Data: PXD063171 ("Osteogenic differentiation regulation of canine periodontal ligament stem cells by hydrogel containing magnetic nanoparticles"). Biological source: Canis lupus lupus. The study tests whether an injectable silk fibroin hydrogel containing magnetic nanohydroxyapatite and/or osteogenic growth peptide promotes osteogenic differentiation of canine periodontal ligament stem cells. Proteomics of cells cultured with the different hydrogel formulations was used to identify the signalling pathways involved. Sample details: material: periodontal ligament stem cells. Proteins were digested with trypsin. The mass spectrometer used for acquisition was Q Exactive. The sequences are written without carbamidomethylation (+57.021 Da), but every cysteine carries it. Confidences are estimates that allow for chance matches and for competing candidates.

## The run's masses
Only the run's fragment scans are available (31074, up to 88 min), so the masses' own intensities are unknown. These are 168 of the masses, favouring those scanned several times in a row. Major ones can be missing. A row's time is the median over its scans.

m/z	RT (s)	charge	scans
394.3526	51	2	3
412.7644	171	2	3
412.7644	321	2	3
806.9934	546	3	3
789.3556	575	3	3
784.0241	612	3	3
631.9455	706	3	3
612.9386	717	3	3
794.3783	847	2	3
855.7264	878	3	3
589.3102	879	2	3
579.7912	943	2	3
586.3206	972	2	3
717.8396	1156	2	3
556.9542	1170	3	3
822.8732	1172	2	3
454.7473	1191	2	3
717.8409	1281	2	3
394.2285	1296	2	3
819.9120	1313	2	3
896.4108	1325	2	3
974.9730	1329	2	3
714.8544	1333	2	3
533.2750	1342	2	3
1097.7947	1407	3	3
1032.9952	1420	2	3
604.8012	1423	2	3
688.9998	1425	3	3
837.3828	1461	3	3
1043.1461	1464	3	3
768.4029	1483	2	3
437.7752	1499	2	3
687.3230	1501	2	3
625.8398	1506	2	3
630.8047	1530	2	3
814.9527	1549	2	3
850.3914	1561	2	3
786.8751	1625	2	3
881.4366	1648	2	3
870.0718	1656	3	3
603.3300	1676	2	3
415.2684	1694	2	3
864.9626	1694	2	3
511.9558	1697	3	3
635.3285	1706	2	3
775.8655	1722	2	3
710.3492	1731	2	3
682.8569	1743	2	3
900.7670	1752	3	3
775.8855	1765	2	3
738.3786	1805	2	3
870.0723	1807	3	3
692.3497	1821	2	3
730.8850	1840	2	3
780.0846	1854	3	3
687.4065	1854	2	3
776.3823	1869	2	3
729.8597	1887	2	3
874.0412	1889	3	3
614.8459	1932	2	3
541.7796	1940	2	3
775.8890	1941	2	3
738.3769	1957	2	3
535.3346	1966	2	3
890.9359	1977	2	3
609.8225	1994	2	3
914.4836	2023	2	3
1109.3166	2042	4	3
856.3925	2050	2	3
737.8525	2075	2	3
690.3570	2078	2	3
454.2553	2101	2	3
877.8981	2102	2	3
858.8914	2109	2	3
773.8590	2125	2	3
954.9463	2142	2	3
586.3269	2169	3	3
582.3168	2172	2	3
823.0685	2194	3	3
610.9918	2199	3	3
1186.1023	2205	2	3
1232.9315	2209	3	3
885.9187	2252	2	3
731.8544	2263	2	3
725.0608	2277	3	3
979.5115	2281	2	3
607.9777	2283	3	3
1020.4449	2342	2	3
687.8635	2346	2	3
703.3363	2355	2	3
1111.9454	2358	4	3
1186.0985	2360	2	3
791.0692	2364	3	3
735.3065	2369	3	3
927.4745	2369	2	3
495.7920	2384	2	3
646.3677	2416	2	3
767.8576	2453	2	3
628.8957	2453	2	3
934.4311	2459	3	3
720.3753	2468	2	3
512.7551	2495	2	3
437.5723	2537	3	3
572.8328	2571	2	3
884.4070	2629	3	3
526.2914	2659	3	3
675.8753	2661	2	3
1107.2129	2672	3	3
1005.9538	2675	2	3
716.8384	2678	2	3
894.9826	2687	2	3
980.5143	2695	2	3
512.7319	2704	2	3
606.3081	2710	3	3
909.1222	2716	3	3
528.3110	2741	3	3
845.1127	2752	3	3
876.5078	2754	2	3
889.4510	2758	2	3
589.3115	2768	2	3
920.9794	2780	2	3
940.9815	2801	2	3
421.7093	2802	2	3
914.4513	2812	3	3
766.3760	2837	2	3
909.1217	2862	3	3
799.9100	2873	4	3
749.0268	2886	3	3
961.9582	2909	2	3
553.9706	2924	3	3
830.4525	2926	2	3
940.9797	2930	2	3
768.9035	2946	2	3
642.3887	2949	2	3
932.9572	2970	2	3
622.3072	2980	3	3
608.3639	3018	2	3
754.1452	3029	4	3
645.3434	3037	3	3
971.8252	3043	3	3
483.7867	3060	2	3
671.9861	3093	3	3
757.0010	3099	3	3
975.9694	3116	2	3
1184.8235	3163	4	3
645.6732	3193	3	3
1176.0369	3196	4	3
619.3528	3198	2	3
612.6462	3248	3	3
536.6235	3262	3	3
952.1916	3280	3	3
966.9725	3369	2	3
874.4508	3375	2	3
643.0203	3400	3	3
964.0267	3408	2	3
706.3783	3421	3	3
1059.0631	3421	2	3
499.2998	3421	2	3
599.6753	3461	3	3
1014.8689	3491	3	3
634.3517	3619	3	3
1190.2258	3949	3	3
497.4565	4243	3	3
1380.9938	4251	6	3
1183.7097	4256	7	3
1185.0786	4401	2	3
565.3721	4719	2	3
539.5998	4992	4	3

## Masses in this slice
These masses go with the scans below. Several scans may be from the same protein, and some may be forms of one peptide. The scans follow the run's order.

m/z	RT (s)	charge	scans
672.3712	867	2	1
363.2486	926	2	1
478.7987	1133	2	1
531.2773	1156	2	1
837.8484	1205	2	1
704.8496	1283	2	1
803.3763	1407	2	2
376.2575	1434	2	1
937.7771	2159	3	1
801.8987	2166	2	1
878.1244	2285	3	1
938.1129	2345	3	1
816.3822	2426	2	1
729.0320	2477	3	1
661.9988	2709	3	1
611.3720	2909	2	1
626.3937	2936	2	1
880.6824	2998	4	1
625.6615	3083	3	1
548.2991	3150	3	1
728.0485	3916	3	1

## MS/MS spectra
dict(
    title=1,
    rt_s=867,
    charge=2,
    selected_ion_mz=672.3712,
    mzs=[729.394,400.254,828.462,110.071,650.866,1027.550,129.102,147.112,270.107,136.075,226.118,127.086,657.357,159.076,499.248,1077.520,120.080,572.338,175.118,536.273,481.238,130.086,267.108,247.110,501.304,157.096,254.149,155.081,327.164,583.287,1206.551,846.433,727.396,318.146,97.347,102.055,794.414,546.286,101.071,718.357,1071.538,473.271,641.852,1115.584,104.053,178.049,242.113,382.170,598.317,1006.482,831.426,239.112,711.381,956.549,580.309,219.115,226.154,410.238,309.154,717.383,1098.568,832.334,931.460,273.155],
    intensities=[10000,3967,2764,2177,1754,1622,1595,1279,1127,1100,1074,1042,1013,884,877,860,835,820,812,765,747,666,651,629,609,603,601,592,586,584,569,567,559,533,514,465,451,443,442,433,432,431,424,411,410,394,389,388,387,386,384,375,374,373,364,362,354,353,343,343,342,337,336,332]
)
Possible peptides: {"VGSTK(+43.01)VPMTPGVK": "fairly high, 90%"}
From: Sarcoplasmic/endoplasmic reticulum calcium ATPase 2 (ATP2A2, O46674)
Peak labels: 104.053 (imm(M)), 127.086 (int(PG-CO)), 129.102 (a2), 130.086 (y1-NH3), 147.112 (y1), 155.081 (int(PG)), 157.096 (b2), 226.118 (b3-H2O), 254.149 (int(PGV)), 273.155 (int(TK(+43.01))), 327.164 (b4-H2O), 400.254 (y4), 499.248 (b5-NH3), 501.304 (y5), 583.287 (int(PMTPGV)), 598.317 (b6-NH3), 711.381 (y7-H2O), 729.394 (y7), 828.462 (y8)

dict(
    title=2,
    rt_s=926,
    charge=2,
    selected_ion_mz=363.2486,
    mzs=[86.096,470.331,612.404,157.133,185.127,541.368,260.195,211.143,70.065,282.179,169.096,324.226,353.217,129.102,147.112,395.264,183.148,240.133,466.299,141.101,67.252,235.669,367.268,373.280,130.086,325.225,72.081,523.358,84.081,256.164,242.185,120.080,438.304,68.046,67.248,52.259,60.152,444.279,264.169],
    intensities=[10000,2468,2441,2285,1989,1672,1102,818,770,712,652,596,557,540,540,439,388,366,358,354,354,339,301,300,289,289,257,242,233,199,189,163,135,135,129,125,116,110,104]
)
Possible peptides: {"LAAPLLK": "high, 99%"}
From: Delta-1-pyrroline-5-carboxylate synthase (ALDH18A1, A0A8P0NAS4)
Peak labels: 70.065 (imm(P)), 84.081 (imm(K-NH3)), 86.096 (imm(L/I)), 129.102 (y1-H2O), 130.086 (y1-NH3), 141.101 (int(AP-CO)), 147.112 (y1), 157.133 (a2), 169.096 (int(AP)), 183.148 (int(PL-CO)), 185.127 (b2), 211.143 (int(PL)), 235.669 (y4++), 240.133 (int(AAP)), 242.185 (y2-H2O), 256.164 (b3), 260.195 (y2), 282.179 (int(APL)), 324.226 (int(PLL)), 353.217 (b4), 373.280 (y3), 395.264 (int(APLL)), 438.304 (a5), 466.299 (b5), 470.331 (y4), 541.368 (y5), 612.404 (y6)

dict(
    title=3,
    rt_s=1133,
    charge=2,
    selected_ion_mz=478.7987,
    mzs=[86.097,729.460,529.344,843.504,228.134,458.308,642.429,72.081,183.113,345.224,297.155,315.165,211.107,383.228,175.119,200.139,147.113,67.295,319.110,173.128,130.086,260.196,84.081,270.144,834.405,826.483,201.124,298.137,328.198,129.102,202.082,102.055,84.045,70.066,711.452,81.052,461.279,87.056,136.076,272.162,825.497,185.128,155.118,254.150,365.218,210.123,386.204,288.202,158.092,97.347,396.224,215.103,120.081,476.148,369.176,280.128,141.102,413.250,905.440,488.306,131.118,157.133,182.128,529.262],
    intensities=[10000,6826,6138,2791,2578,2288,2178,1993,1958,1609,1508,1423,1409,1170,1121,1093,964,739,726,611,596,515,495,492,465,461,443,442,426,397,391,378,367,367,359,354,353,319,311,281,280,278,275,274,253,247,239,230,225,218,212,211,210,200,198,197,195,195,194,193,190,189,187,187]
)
Possible peptides: {"LNSLAIGLR": "high, 99%"}
From: Delta-1-pyrroline-5-carboxylate synthase (ALDH18A1, A0A8P0NAS4)
Peak labels: 86.097 (imm(L/I)), 87.056 (imm(N)), 157.133 (int(LA-CO)), 158.092 (y1-NH3), 173.128 (int(SL-CO)), 175.119 (y1), 183.113 (int(SL-H2O)), 185.128 (int(LA)), 200.139 (a2), 201.124 (int(SL)), 202.082 (int(NS)), 210.123 (b2-H2O), 211.107 (b2-NH3), 228.134 (b2), 254.150 (int(SLA-H2O)), 272.162 (int(SLA)), 288.202 (y2), 297.155 (b3-H2O), 298.137 (b3-NH3), 315.165 (b3), 328.198 (y3-NH3), 345.224 (y3), 386.204 (int(NSLA)), 413.250 (y8-H2O++), 458.308 (y4), 529.344 (y5), 642.429 (y6), 711.452 (y7-H2O), 729.460 (y7), 825.497 (y8-H2O), 826.483 (y8-NH3), 843.504 (y8)

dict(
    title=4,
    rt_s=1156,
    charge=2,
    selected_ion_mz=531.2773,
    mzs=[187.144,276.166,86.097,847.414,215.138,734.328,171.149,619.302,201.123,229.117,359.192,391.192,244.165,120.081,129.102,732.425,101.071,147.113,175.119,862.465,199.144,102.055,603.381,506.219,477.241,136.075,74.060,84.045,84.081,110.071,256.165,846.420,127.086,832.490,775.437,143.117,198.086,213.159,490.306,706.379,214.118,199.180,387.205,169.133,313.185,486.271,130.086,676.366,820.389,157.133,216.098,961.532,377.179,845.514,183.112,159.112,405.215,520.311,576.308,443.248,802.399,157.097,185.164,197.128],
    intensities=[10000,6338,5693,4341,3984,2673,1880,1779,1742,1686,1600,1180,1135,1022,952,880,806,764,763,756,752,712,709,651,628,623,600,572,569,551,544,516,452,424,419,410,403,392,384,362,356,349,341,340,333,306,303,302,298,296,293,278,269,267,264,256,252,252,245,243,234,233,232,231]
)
Possible peptides: {"TLLDIDN(+0.98)TR": "high, 99%"}
From: Keratin, type I cytoskeletal 9 (KRT9, P35527, Homo sapiens) (or a close relative), a common contaminant
Peak labels: 74.060 (a1), 86.097 (imm(L/I)), 175.119 (y1), 187.144 (a2), 197.128 (b2-H2O), 201.123 (int(LD-CO)), 215.138 (b2), 229.117 (int(LD)), 276.166 (y2), 391.192 (y3), 443.248 (b4), 506.219 (y4), 619.302 (y5), 734.328 (y6), 847.414 (y7)

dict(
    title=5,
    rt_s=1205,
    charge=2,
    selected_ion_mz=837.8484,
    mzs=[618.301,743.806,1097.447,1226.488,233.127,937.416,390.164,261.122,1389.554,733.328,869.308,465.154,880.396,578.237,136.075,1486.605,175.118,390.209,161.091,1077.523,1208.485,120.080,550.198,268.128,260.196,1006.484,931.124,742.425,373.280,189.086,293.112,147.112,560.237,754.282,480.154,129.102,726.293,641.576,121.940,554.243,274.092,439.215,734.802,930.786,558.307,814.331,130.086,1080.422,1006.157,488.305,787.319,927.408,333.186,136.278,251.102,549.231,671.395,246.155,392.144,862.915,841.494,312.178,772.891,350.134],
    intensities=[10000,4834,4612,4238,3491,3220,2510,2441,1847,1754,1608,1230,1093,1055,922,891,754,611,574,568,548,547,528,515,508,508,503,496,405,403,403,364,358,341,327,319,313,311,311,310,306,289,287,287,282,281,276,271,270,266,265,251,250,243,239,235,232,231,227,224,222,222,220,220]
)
Possible peptides: {"TSPYECGFDPMGSAR": "high, 99%"}
From: NADH-ubiquinone oxidoreductase chain 3 (MT-ND3, Q9ZZ60)
Peak labels: 120.080 (imm(F)), 136.075 (imm(Y)), 161.091 (a2), 175.118 (y1), 189.086 (b2), 233.127 (int(PY-CO)), 246.155 (y2), 261.122 (int(PY)), 268.128 (b3-H2O), 293.112 (int(YE)), 333.186 (y3), 390.164 (int(PYE)), 390.209 (y4), 480.154 (int(CGFD)), 549.231 (y10++), 550.198 (int(PYEC)), 560.237 (b5-H2O), 618.301 (y6), 733.328 (y7), 734.802 (y13-H2O++), 743.806 (y13++), 754.282 (int(PYECGF)), 787.319 (y14++), 880.396 (y8), 937.416 (y9), 1080.422 (y10-NH3), 1097.447 (y10), 1208.485 (y11-H2O), 1226.488 (y11), 1389.554 (y12), 1486.605 (y13)

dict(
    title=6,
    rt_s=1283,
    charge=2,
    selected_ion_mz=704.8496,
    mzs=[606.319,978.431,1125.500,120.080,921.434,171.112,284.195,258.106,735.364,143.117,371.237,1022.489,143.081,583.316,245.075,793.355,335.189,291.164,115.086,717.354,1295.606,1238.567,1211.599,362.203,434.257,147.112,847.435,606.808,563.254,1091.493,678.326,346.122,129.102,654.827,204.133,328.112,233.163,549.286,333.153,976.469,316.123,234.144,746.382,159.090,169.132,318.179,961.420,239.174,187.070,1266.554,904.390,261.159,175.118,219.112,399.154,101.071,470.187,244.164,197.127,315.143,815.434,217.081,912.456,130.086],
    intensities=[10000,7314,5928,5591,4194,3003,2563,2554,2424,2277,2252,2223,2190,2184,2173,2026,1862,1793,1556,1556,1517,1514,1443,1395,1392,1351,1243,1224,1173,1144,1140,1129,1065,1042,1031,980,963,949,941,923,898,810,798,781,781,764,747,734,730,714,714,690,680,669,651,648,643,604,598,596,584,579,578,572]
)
Possible peptides: {"IGIFGQDEDVTSK": "high, 99%"}
From: Sarcoplasmic/endoplasmic reticulum calcium ATPase 2 (ATP2A2, O46674)
Peak labels: 101.071 (imm(Q)), 120.080 (imm(F)), 129.102 (y1-H2O), 130.086 (y1-NH3), 143.117 (a2), 147.112 (y1), 171.112 (b2), 217.081 (int(DE-CO)), 233.163 (int(IF-CO)), 234.144 (y2), 245.075 (int(DE)), 261.159 (int(IF)), 284.195 (b3), 318.179 (int(GIF)), 333.153 (int(FGQ)), 335.189 (y3), 434.257 (y4), 549.286 (y5), 563.254 (y10++), 678.326 (y6), 793.355 (y7), 904.390 (y8-NH3), 978.431 (y9), 1125.500 (y10), 1295.606 (y12)
Likely interfering peptide: AADETWEPFASGK, 2+, precursor 704.82. Ions: 143.081 (b2), 204.133 (y2), 258.106 (b3), 291.164 (y3), 362.203 (y4), 606.319 (y6), 735.364 (y7), 1022.489 (y9), 1266.554 (y11)

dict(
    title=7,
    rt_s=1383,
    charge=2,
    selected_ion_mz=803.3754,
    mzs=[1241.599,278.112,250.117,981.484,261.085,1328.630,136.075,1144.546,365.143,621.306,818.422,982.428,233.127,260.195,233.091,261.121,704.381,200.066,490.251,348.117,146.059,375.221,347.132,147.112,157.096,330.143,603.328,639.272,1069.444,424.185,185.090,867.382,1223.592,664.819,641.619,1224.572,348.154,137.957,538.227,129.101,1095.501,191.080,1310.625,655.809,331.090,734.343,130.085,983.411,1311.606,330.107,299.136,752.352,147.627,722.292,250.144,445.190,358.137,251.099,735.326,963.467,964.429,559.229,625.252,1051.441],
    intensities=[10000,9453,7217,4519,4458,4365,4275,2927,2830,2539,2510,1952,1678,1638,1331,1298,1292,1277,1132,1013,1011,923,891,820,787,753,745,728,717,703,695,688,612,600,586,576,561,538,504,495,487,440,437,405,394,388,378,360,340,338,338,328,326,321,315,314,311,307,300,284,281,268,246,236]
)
Possible peptides: {"NYSPYYNTIDDLK": "high, 99%"}
From: Keratin, type I cytoskeletal 9 (KRT9, P35527, Homo sapiens) (or a close relative), a common contaminant
Peak labels: 129.101 (y1-H2O), 130.085 (y1-NH3), 136.075 (imm(Y)), 147.112 (y1), 157.096 (int(SP-CO)), 185.090 (int(SP)), 233.091 (int(YS-H2O)), 233.127 (int(PY-CO)), 250.117 (a2), 251.099 (int(YS)), 260.195 (y2), 261.085 (b2-NH3), 261.121 (int(PY)), 278.112 (b2), 330.143 (int(YSP-H2O)), 347.132 (b3-H2O), 348.117 (b3-NH3), 348.154 (int(YSP)), 365.143 (b3), 375.221 (y3), 424.185 (int(PYY)), 445.190 (int(TIDD)), 490.251 (y4), 538.227 (int(PYYN)), 603.328 (y5), 621.306 (y10++), 625.252 (b5), 639.272 (int(PYYNT)), 655.809 (y11-H2O++), 664.819 (y11++), 704.381 (y6), 752.352 (int(PYYNTI)), 818.422 (y7), 963.467 (y8-H2O), 981.484 (y8), 1144.546 (y9), 1223.592 (y10-H2O), 1224.572 (y10-NH3), 1241.599 (y10), 1310.625 (y11-H2O), 1311.606 (y11-NH3), 1328.630 (y11)

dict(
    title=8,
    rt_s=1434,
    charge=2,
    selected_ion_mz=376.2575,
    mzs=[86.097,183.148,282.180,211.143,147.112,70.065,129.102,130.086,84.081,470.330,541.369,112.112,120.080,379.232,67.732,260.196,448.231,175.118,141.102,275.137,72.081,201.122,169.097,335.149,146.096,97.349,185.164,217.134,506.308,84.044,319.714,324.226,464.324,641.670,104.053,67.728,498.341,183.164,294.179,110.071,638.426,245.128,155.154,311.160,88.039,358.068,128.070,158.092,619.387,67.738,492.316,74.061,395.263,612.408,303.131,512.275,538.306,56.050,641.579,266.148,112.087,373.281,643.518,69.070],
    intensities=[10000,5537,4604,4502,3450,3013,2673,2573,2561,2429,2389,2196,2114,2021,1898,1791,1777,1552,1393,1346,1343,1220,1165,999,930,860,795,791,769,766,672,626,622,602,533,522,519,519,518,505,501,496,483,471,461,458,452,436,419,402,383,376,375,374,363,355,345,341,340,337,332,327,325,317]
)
Relative to scan 2, the neutral mass is about 26.02 Da heavier. Recurring here: scan 2's y1, y2, y3, y4, y5 and y6. Shifted by that mass: that scan's b2 to 211.143, b3 to 282.180, b4 to 379.232, b5 to 492.316.
Possible peptides: {"(+26.02)-LAAPLLK": "fairly high, 85%"}
From: Delta-1-pyrroline-5-carboxylate synthase (ALDH18A1, A0A8P0NAS4)
Peak labels: 70.065 (imm(P)), 84.081 (imm(K-NH3)), 86.097 (imm(L/I)), 112.112 (a1), 129.102 (y1-H2O), 130.086 (y1-NH3), 141.102 (int(AP-CO)), 147.112 (y1), 169.097 (int(AP)), 183.148 (a2), 211.143 (b2), 260.196 (y2), 282.180 (b3), 324.226 (int(PLL)), 373.281 (y3), 379.232 (b4), 395.263 (int(APLL)), 464.324 (a5), 470.330 (y4), 492.316 (b5), 541.369 (y5), 612.408 (y6)

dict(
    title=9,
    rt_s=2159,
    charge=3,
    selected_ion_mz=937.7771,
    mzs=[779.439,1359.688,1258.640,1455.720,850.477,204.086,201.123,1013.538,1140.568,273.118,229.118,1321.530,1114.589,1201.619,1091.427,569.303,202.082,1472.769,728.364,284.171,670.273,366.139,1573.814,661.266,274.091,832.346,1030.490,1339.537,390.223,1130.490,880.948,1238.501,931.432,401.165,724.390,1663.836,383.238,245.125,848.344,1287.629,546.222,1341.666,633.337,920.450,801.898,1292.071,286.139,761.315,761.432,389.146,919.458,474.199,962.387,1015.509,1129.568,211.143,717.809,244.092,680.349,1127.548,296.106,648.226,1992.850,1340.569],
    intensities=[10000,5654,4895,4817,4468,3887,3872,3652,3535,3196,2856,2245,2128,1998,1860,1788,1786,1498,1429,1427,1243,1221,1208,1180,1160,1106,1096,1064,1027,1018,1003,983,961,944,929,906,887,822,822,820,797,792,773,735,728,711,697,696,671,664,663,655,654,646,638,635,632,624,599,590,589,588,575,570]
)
Possible peptides: {"VEGDSCSLNEFTITGSTYAPIGEVHK": "high, 99%"}
From: Sarcoplasmic/endoplasmic reticulum calcium ATPase 2 (ATP2A2, O46674)
Peak labels: 201.123 (a2), 211.143 (int(PI)), 229.118 (b2), 244.092 (int(NE)), 284.171 (y2), 286.139 (b3), 383.238 (y3), 390.223 (y7++), 401.165 (b4), 569.303 (y5), 633.337 (int(PIGEVH)), 648.226 (b6), 680.349 (y13++), 761.432 (y7-H2O), 779.439 (y7), 848.344 (b8), 850.477 (y8), 962.387 (b9), 1013.538 (y9), 1091.427 (b10), 1114.589 (y10), 1201.619 (y11), 1238.501 (b11), 1258.640 (y12), 1321.530 (b12-H2O), 1339.537 (b12), 1341.666 (y13-H2O), 1359.688 (y13), 1472.769 (y14), 1573.814 (y15)

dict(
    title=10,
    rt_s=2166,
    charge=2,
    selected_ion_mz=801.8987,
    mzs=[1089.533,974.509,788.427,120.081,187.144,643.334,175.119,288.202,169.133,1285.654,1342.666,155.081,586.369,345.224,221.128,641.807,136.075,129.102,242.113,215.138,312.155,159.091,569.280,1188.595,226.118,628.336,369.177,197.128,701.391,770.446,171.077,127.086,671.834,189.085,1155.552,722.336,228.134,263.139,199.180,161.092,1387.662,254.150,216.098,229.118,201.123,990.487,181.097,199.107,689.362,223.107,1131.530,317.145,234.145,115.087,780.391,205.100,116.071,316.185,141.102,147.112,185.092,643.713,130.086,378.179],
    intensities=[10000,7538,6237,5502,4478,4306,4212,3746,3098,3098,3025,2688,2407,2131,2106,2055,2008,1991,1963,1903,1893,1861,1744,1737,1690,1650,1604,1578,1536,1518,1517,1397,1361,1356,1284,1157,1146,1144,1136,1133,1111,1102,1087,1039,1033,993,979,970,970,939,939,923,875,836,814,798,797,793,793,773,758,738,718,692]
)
Possible peptides: {"TSAGPVDWSDQLGLR selected as M+1": "high, 99%"}
From: Tankyrase 1 binding protein 1 (TNKS1BP1, A0A8P0NAH8)
Peak labels: 127.086 (int(GP-CO)), 155.081 (int(GP)), 159.091 (imm(W)), 161.092 (a2), 169.133 (int(PV-CO)), 171.077 (b2-H2O), 175.119 (y1), 189.085 (b2), 197.128 (int(PV)), 216.098 (int(SAG)), 226.118 (int(AGP)), 242.113 (b3-H2O), 254.150 (int(GPV)), 288.202 (y2), 312.155 (int(PVD)), 317.145 (b4), 345.224 (y3), 369.177 (int(GPVD)), 586.369 (y5), 643.334 (y11++), 671.834 (y12++), 701.391 (y6), 788.427 (y7), 974.509 (y8), 1089.533 (y9), 1188.595 (y10), 1285.654 (y11), 1342.666 (y12)

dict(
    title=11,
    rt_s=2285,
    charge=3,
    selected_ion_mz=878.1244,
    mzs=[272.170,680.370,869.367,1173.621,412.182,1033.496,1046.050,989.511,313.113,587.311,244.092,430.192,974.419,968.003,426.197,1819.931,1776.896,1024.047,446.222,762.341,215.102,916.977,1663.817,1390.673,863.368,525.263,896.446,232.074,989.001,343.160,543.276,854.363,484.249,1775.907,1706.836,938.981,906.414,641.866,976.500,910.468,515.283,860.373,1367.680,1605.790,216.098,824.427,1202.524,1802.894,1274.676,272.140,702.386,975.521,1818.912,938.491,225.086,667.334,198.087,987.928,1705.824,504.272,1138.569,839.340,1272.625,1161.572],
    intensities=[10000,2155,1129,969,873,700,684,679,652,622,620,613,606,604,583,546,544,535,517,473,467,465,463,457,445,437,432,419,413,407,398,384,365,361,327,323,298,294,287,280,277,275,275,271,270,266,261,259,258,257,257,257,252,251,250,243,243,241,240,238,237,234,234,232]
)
Possible peptides: unidentified

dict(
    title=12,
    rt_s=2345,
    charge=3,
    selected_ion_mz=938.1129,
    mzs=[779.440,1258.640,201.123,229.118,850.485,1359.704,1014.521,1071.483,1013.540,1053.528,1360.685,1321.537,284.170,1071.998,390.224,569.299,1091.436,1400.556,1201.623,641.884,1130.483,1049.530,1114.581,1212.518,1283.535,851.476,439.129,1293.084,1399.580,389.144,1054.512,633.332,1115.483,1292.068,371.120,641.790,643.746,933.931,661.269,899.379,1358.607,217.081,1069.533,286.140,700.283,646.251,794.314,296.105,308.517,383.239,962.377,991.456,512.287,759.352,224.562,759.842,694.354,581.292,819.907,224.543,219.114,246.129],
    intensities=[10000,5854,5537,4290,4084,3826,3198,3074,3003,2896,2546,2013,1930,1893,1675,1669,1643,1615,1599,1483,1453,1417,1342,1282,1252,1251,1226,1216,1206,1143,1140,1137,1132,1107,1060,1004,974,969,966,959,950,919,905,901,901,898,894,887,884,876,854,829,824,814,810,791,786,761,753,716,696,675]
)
Possible peptides: {"VEGDSCSLNEFTITGSTYAPIGEVHK selected as M+1": "high, 99%"}
From: Sarcoplasmic/endoplasmic reticulum calcium ATPase 2 (ATP2A2, O46674)
Peak labels: 201.123 (a2), 229.118 (b2), 284.170 (y2), 286.140 (b3), 383.239 (y3), 390.224 (y7++), 512.287 (y4), 569.299 (y5), 633.332 (int(PIGEVH)), 779.440 (y7), 850.485 (y8), 962.377 (b9), 1013.540 (y9), 1091.436 (b10), 1114.581 (y10), 1201.623 (y11), 1258.640 (y12), 1321.537 (b12-H2O), 1359.704 (y13)

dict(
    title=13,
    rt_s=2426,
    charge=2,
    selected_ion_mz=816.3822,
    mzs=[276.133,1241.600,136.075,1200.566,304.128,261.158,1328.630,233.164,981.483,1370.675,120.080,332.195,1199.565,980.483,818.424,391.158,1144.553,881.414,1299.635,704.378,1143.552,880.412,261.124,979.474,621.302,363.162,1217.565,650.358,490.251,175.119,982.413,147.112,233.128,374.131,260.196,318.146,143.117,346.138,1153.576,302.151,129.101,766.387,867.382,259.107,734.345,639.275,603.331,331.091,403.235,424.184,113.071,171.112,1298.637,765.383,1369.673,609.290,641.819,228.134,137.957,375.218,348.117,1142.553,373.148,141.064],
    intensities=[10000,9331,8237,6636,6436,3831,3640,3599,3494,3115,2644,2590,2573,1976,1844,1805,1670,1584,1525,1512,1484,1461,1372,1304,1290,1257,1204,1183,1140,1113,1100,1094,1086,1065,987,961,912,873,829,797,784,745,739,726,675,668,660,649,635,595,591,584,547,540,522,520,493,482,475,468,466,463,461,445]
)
Against scan 7, the neutral mass is about 26.01 Da heavier. Recurring here: that scan's y5, y6, y7, y8, y9, y10, y10++ and y11. Moved by the same mass: that scan's b2 to 304.128, b3 to 391.158.
Possible peptides: {"(+26.02)-NYSPYYNTIDDLK": "medium, 80%"}
From: Keratin, type I cytoskeletal 9 (KRT9, P35527, Homo sapiens) (or a close relative), a common contaminant, if the peptide is right
Peak labels: 113.071 (a1), 129.101 (y1-H2O), 136.075 (imm(Y)), 141.064 (b1), 147.112 (y1), 233.128 (int(PY-CO)), 260.196 (y2), 261.124 (int(PY)), 276.133 (a2), 304.128 (b2), 363.162 (a3), 373.148 (b3-H2O), 374.131 (b3-NH3), 375.218 (y3), 391.158 (b3), 424.184 (int(PYY)), 490.251 (y4), 603.331 (y5), 621.302 (y10++), 639.275 (int(PYYNT)), 704.378 (y6), 818.424 (y7), 981.483 (y8), 1144.553 (y9), 1241.600 (y10), 1328.630 (y11)

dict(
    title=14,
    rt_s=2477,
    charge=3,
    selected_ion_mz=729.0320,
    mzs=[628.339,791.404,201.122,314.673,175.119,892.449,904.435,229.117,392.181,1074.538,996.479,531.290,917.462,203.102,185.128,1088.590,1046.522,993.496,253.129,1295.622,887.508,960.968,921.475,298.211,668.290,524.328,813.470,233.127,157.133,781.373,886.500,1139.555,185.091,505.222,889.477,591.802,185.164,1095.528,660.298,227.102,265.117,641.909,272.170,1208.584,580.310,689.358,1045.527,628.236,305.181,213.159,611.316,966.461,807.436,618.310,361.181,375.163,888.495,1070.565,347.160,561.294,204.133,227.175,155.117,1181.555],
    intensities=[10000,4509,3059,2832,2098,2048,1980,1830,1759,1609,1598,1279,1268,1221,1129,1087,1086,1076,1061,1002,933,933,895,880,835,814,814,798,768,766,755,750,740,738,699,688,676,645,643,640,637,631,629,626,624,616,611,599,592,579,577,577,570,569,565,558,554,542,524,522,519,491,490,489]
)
Possible peptides: no reliable match

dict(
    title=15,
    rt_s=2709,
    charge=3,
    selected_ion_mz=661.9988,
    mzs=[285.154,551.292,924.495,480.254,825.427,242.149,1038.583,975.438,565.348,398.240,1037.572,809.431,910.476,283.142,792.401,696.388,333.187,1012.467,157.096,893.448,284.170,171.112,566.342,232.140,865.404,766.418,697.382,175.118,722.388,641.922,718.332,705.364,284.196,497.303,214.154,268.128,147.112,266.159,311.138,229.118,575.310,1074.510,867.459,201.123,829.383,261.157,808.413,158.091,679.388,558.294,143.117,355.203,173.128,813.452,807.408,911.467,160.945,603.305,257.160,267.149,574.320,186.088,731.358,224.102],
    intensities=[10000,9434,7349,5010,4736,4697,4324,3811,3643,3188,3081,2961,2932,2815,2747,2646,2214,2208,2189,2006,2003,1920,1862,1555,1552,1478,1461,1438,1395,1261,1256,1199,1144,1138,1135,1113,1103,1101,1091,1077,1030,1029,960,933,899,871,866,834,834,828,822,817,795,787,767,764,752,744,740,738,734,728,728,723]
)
Compared with scan 6, the neutral mass is about 575.29 Da heavier. The peaks in common include that scan's b2 and b3. Shifted by that mass: scan 6's y1 to 722.388 (y6 here), y2 to 809.431 (y7 here), y3 to 910.476 (y8 here).
Possible peptides: {"IGIFGQDEDVTSK(+43.01)AFTGR": "fairly high, 90%"}
From: Sarcoplasmic/endoplasmic reticulum calcium ATPase 2 (ATP2A2, O46674)
Peak labels: 143.117 (a2), 158.091 (y1-NH3), 171.112 (b2), 175.118 (y1), 232.140 (y2), 267.149 (y5-H2O++), 284.196 (b3), 333.187 (y3), 480.254 (y4), 551.292 (y5), 705.364 (y6-NH3), 722.388 (y6), 731.358 (b7), 792.401 (y7-NH3), 809.431 (y7), 893.448 (y8-NH3), 910.476 (y8), 975.438 (b9), 1074.510 (b10)

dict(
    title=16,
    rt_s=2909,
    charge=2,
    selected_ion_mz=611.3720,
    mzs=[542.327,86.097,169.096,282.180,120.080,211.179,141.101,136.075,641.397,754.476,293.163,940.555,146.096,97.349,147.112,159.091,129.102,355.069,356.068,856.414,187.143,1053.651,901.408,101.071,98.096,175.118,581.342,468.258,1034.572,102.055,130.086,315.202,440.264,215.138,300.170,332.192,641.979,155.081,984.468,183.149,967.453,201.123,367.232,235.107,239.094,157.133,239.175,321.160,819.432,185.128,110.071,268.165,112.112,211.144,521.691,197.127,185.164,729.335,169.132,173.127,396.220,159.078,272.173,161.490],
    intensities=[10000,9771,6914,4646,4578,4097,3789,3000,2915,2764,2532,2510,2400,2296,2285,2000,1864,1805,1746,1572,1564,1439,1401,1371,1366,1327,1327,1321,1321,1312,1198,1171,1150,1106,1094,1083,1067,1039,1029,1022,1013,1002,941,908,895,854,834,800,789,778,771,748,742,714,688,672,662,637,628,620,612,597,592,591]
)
Possible peptides: {"PALWLVPLGQK": "high, 99%"}
From: Plasma kallikrein (KLKB1, A0A8C0NP43)
Peak labels: 86.097 (imm(L/I)), 101.071 (imm(Q)), 129.102 (y1-H2O), 130.086 (y1-NH3), 141.101 (a2), 147.112 (y1), 157.133 (int(AL-CO)), 159.091 (imm(W)), 169.096 (b2), 169.132 (int(VP-CO)), 183.149 (int(PL-CO)), 185.128 (int(AL)), 197.127 (int(VP)), 211.144 (int(PL)), 268.165 (int(PLG)), 272.173 (int(LW-CO)), 282.180 (b3), 300.170 (int(LW)), 332.192 (y3), 367.232 (int(VPLG)), 396.220 (int(PLGQ)), 440.264 (a4), 468.258 (b4), 542.327 (y5), 581.342 (b5), 641.397 (y6), 754.476 (y7), 940.555 (y8)

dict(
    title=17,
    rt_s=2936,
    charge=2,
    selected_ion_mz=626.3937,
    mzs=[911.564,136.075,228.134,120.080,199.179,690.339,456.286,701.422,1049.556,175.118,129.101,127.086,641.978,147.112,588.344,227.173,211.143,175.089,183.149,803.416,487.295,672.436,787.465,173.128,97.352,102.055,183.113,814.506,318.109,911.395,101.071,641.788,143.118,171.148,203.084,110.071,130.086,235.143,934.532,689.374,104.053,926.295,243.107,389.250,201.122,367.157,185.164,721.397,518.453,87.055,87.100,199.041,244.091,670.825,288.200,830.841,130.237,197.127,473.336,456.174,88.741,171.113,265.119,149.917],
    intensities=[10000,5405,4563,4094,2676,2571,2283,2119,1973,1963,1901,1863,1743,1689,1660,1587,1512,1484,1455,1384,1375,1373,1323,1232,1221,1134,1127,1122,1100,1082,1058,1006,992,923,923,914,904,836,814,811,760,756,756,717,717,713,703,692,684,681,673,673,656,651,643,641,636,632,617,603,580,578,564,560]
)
Possible peptides: {"AGVLPLLTGAIAR": "high, 99%"}
From: Armadillo repeat-containing protein 6 (ARMC6, A0A8C0TFU2)
Peak labels: 101.071 (a2), 175.118 (y1), 228.134 (b3), 456.286 (y9++), 487.295 (y5), 588.344 (y6), 701.422 (y7), 814.506 (y8), 911.564 (y9)

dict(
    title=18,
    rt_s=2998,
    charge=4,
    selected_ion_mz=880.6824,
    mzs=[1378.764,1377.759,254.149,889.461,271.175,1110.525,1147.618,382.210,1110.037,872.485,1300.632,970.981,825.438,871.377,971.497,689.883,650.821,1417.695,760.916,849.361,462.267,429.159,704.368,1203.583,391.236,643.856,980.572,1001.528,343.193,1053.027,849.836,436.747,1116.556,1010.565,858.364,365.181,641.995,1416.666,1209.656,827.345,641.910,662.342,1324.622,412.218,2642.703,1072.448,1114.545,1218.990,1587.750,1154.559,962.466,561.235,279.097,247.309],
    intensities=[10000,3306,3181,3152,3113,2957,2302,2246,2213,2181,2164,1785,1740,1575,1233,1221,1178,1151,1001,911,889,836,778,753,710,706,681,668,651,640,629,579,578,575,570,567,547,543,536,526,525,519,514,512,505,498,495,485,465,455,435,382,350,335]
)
Possible peptides: {"RIEVEQALAHPYLEQYYDPSDEPIAEAPFK selected as M+1": "fairly high, 85%"}
From: Mitogen-activated protein kinase (MAPK1, A0A8C0TIJ2)
Peak labels: 382.210 (b3-NH3), 391.236 (y3), 429.159 (int(PSDE)), 436.747 (y8++), 462.267 (y4), 650.821 (y12++), 662.342 (y6), 704.368 (b12++), 760.916 (b13++), 825.438 (b14++), 872.485 (y8), 889.461 (b15++), 962.466 (b16-NH3++), 970.981 (b16++), 1001.528 (y9), 1010.565 (b9), 1110.037 (b18++), 1116.556 (y10), 1147.618 (b10), 1203.583 (y11), 1300.632 (y12)

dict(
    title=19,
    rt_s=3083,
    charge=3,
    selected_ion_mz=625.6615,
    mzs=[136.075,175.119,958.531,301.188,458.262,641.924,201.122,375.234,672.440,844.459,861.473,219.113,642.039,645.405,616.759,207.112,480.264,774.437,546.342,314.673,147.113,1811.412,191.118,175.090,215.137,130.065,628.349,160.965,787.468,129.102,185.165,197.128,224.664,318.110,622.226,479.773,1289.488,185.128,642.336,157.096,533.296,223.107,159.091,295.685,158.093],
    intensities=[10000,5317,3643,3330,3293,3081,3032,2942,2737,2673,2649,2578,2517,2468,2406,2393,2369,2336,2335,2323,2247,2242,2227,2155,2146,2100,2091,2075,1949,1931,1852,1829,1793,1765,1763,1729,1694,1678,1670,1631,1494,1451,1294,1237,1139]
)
Possible peptides: {"FASYLTFSPSEVK(+43.01)SLR": "fairly high, 90%"}
From: Delta-1-pyrroline-5-carboxylate synthase (ALDH18A1, A0A8P0NAS4)
Peak labels: 136.075 (imm(Y)), 158.093 (y1-NH3), 175.119 (y1), 191.118 (a2), 219.113 (b2), 375.234 (y3), 479.773 (y8++), 546.342 (y4), 645.405 (y5), 774.437 (y6), 844.459 (y7-NH3), 861.473 (y7), 958.531 (y8)

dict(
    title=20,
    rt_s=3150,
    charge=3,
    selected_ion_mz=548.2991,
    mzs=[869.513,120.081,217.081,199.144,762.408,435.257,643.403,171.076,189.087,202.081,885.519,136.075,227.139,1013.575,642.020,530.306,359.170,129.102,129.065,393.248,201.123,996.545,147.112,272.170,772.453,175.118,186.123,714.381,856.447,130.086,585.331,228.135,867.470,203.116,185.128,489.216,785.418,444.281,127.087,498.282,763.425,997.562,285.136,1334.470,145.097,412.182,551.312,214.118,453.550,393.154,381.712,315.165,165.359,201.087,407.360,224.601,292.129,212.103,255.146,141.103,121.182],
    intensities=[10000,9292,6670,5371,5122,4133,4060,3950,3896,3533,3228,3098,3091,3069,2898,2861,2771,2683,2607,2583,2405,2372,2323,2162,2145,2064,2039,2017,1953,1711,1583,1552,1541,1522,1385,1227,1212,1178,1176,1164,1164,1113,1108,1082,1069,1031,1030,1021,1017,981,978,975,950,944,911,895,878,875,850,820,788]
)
Possible peptides: {"TDLSNVQELLHFVK": "high, 99%"}
From: Glycosyl transferase CAP10 domain-containing protein (A0A8C0TUS2)
Peak labels: 120.081 (imm(F)), 129.102 (y1-H2O), 130.086 (y1-NH3), 147.112 (y1), 189.087 (a2), 217.081 (b2), 315.165 (int(LSN)), 393.248 (y3), 498.282 (y8-H2O++), 530.306 (y4), 762.408 (y13-H2O++), 885.519 (y7), 996.545 (y8-NH3), 1013.575 (y8)
Likely interfering peptide: LAFLNVQAAEEALPR, 3+, precursor 547.97. Ions: 175.118 (y1), 185.128 (b2), 272.170 (y2), 585.331 (y5), 714.381 (y6), 785.418 (y7), 856.447 (y8)

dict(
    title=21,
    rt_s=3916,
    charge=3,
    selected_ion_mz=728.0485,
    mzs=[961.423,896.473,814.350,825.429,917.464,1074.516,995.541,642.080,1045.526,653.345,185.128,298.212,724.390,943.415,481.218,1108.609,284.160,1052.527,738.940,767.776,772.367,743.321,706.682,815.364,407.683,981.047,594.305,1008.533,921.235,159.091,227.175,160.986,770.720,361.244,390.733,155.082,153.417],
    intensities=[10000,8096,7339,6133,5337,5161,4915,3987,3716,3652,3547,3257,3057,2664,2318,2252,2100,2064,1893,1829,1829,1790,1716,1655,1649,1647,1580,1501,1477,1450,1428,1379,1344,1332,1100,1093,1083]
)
Possible peptides: {"TPQSAEEAFLLVATAYETLK": "high, 98%"}
From: DnaJ homolog subfamily C member 25 (DNAJC25, A0A8I3MXB7)
Peak labels: 227.175 (int(LL)), 361.244 (y3), 653.345 (y5), 724.390 (y6), 743.321 (b7), 814.350 (b8), 825.429 (y7), 896.473 (y8), 943.415 (b9-H2O), 961.423 (b9), 995.541 (y9), 1074.516 (b10), 1108.609 (y10)

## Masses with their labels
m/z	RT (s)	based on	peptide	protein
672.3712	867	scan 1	VGSTK(+43.01)VPMTPGVK	ATP2A2
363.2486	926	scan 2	LAAPLLK	ALDH18A1
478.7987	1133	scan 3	LNSLAIGLR	ALDH18A1
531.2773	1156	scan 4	TLLDIDN(+0.98)TR	KRT9 of Homo sapiens (or a close relative), a contaminant
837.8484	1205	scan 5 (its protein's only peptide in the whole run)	TSPYECGFDPMGSAR	MT-ND3 (rests on one peptide)
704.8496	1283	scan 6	IGIFGQDEDVTSK	ATP2A2
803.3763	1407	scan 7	NYSPYYNTIDDLK	KRT9 of Homo sapiens (or a close relative), a contaminant
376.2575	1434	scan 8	(+26.02)-LAAPLLK	ALDH18A1
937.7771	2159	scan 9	VEGDSCSLNEFTITGSTYAPIGEVHK	ATP2A2
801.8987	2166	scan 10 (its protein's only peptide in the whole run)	TSAGPVDWSDQLGLR selected as M+1	TNKS1BP1 (rests on one peptide)
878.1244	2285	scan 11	unassigned	-
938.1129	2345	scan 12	VEGDSCSLNEFTITGSTYAPIGEVHK selected as M+1	ATP2A2
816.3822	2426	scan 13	(+26.02)-NYSPYYNTIDDLK (uncertain)	KRT9 of Homo sapiens (or a close relative), a contaminant, if the peptide is right
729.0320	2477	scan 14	unassigned	-
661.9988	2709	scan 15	IGIFGQDEDVTSK(+43.01)AFTGR	ATP2A2
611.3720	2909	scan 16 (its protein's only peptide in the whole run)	PALWLVPLGQK	KLKB1 (rests on one peptide)
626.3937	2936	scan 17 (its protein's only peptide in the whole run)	AGVLPLLTGAIAR	ARMC6 (rests on one peptide)
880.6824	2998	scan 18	RIEVEQALAHPYLEQYYDPSDEPIAEAPFK selected as M+1	MAPK1
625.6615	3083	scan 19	FASYLTFSPSEVK(+43.01)SLR	ALDH18A1
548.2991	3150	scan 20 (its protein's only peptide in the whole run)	TDLSNVQELLHFVK	Glycosyl transferase CAP10 domain-containing protein (A0A8C0TUS2) (rests on one peptide)
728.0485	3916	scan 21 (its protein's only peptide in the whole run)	TPQSAEEAFLLVATAYETLK	DNAJC25 (rests on one peptide)

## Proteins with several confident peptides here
- Scans 1, 6, 9, 12 and 15: 4 peptides of Sarcoplasmic/endoplasmic reticulum calcium ATPase 2 (ATP2A2, O46674). These scans cover residues 372-397, 529-541 and 638-655 of its 997 residues.
- Scans 2, 3, 8 and 19: 3 peptides of Delta-1-pyrroline-5-carboxylate synthase (ALDH18A1, A0A8P0NAS4). These scans cover residues 421-427, 436-444 and 653-668 of its 798 residues.
- Scans 4 and 7: 2 peptides of Keratin, type I cytoskeletal 9 (KRT9, P35527, Homo sapiens), a common contaminant. These scans cover residues 200-212 and 225-233 of its 623 residues. Scan 13 may belong here too.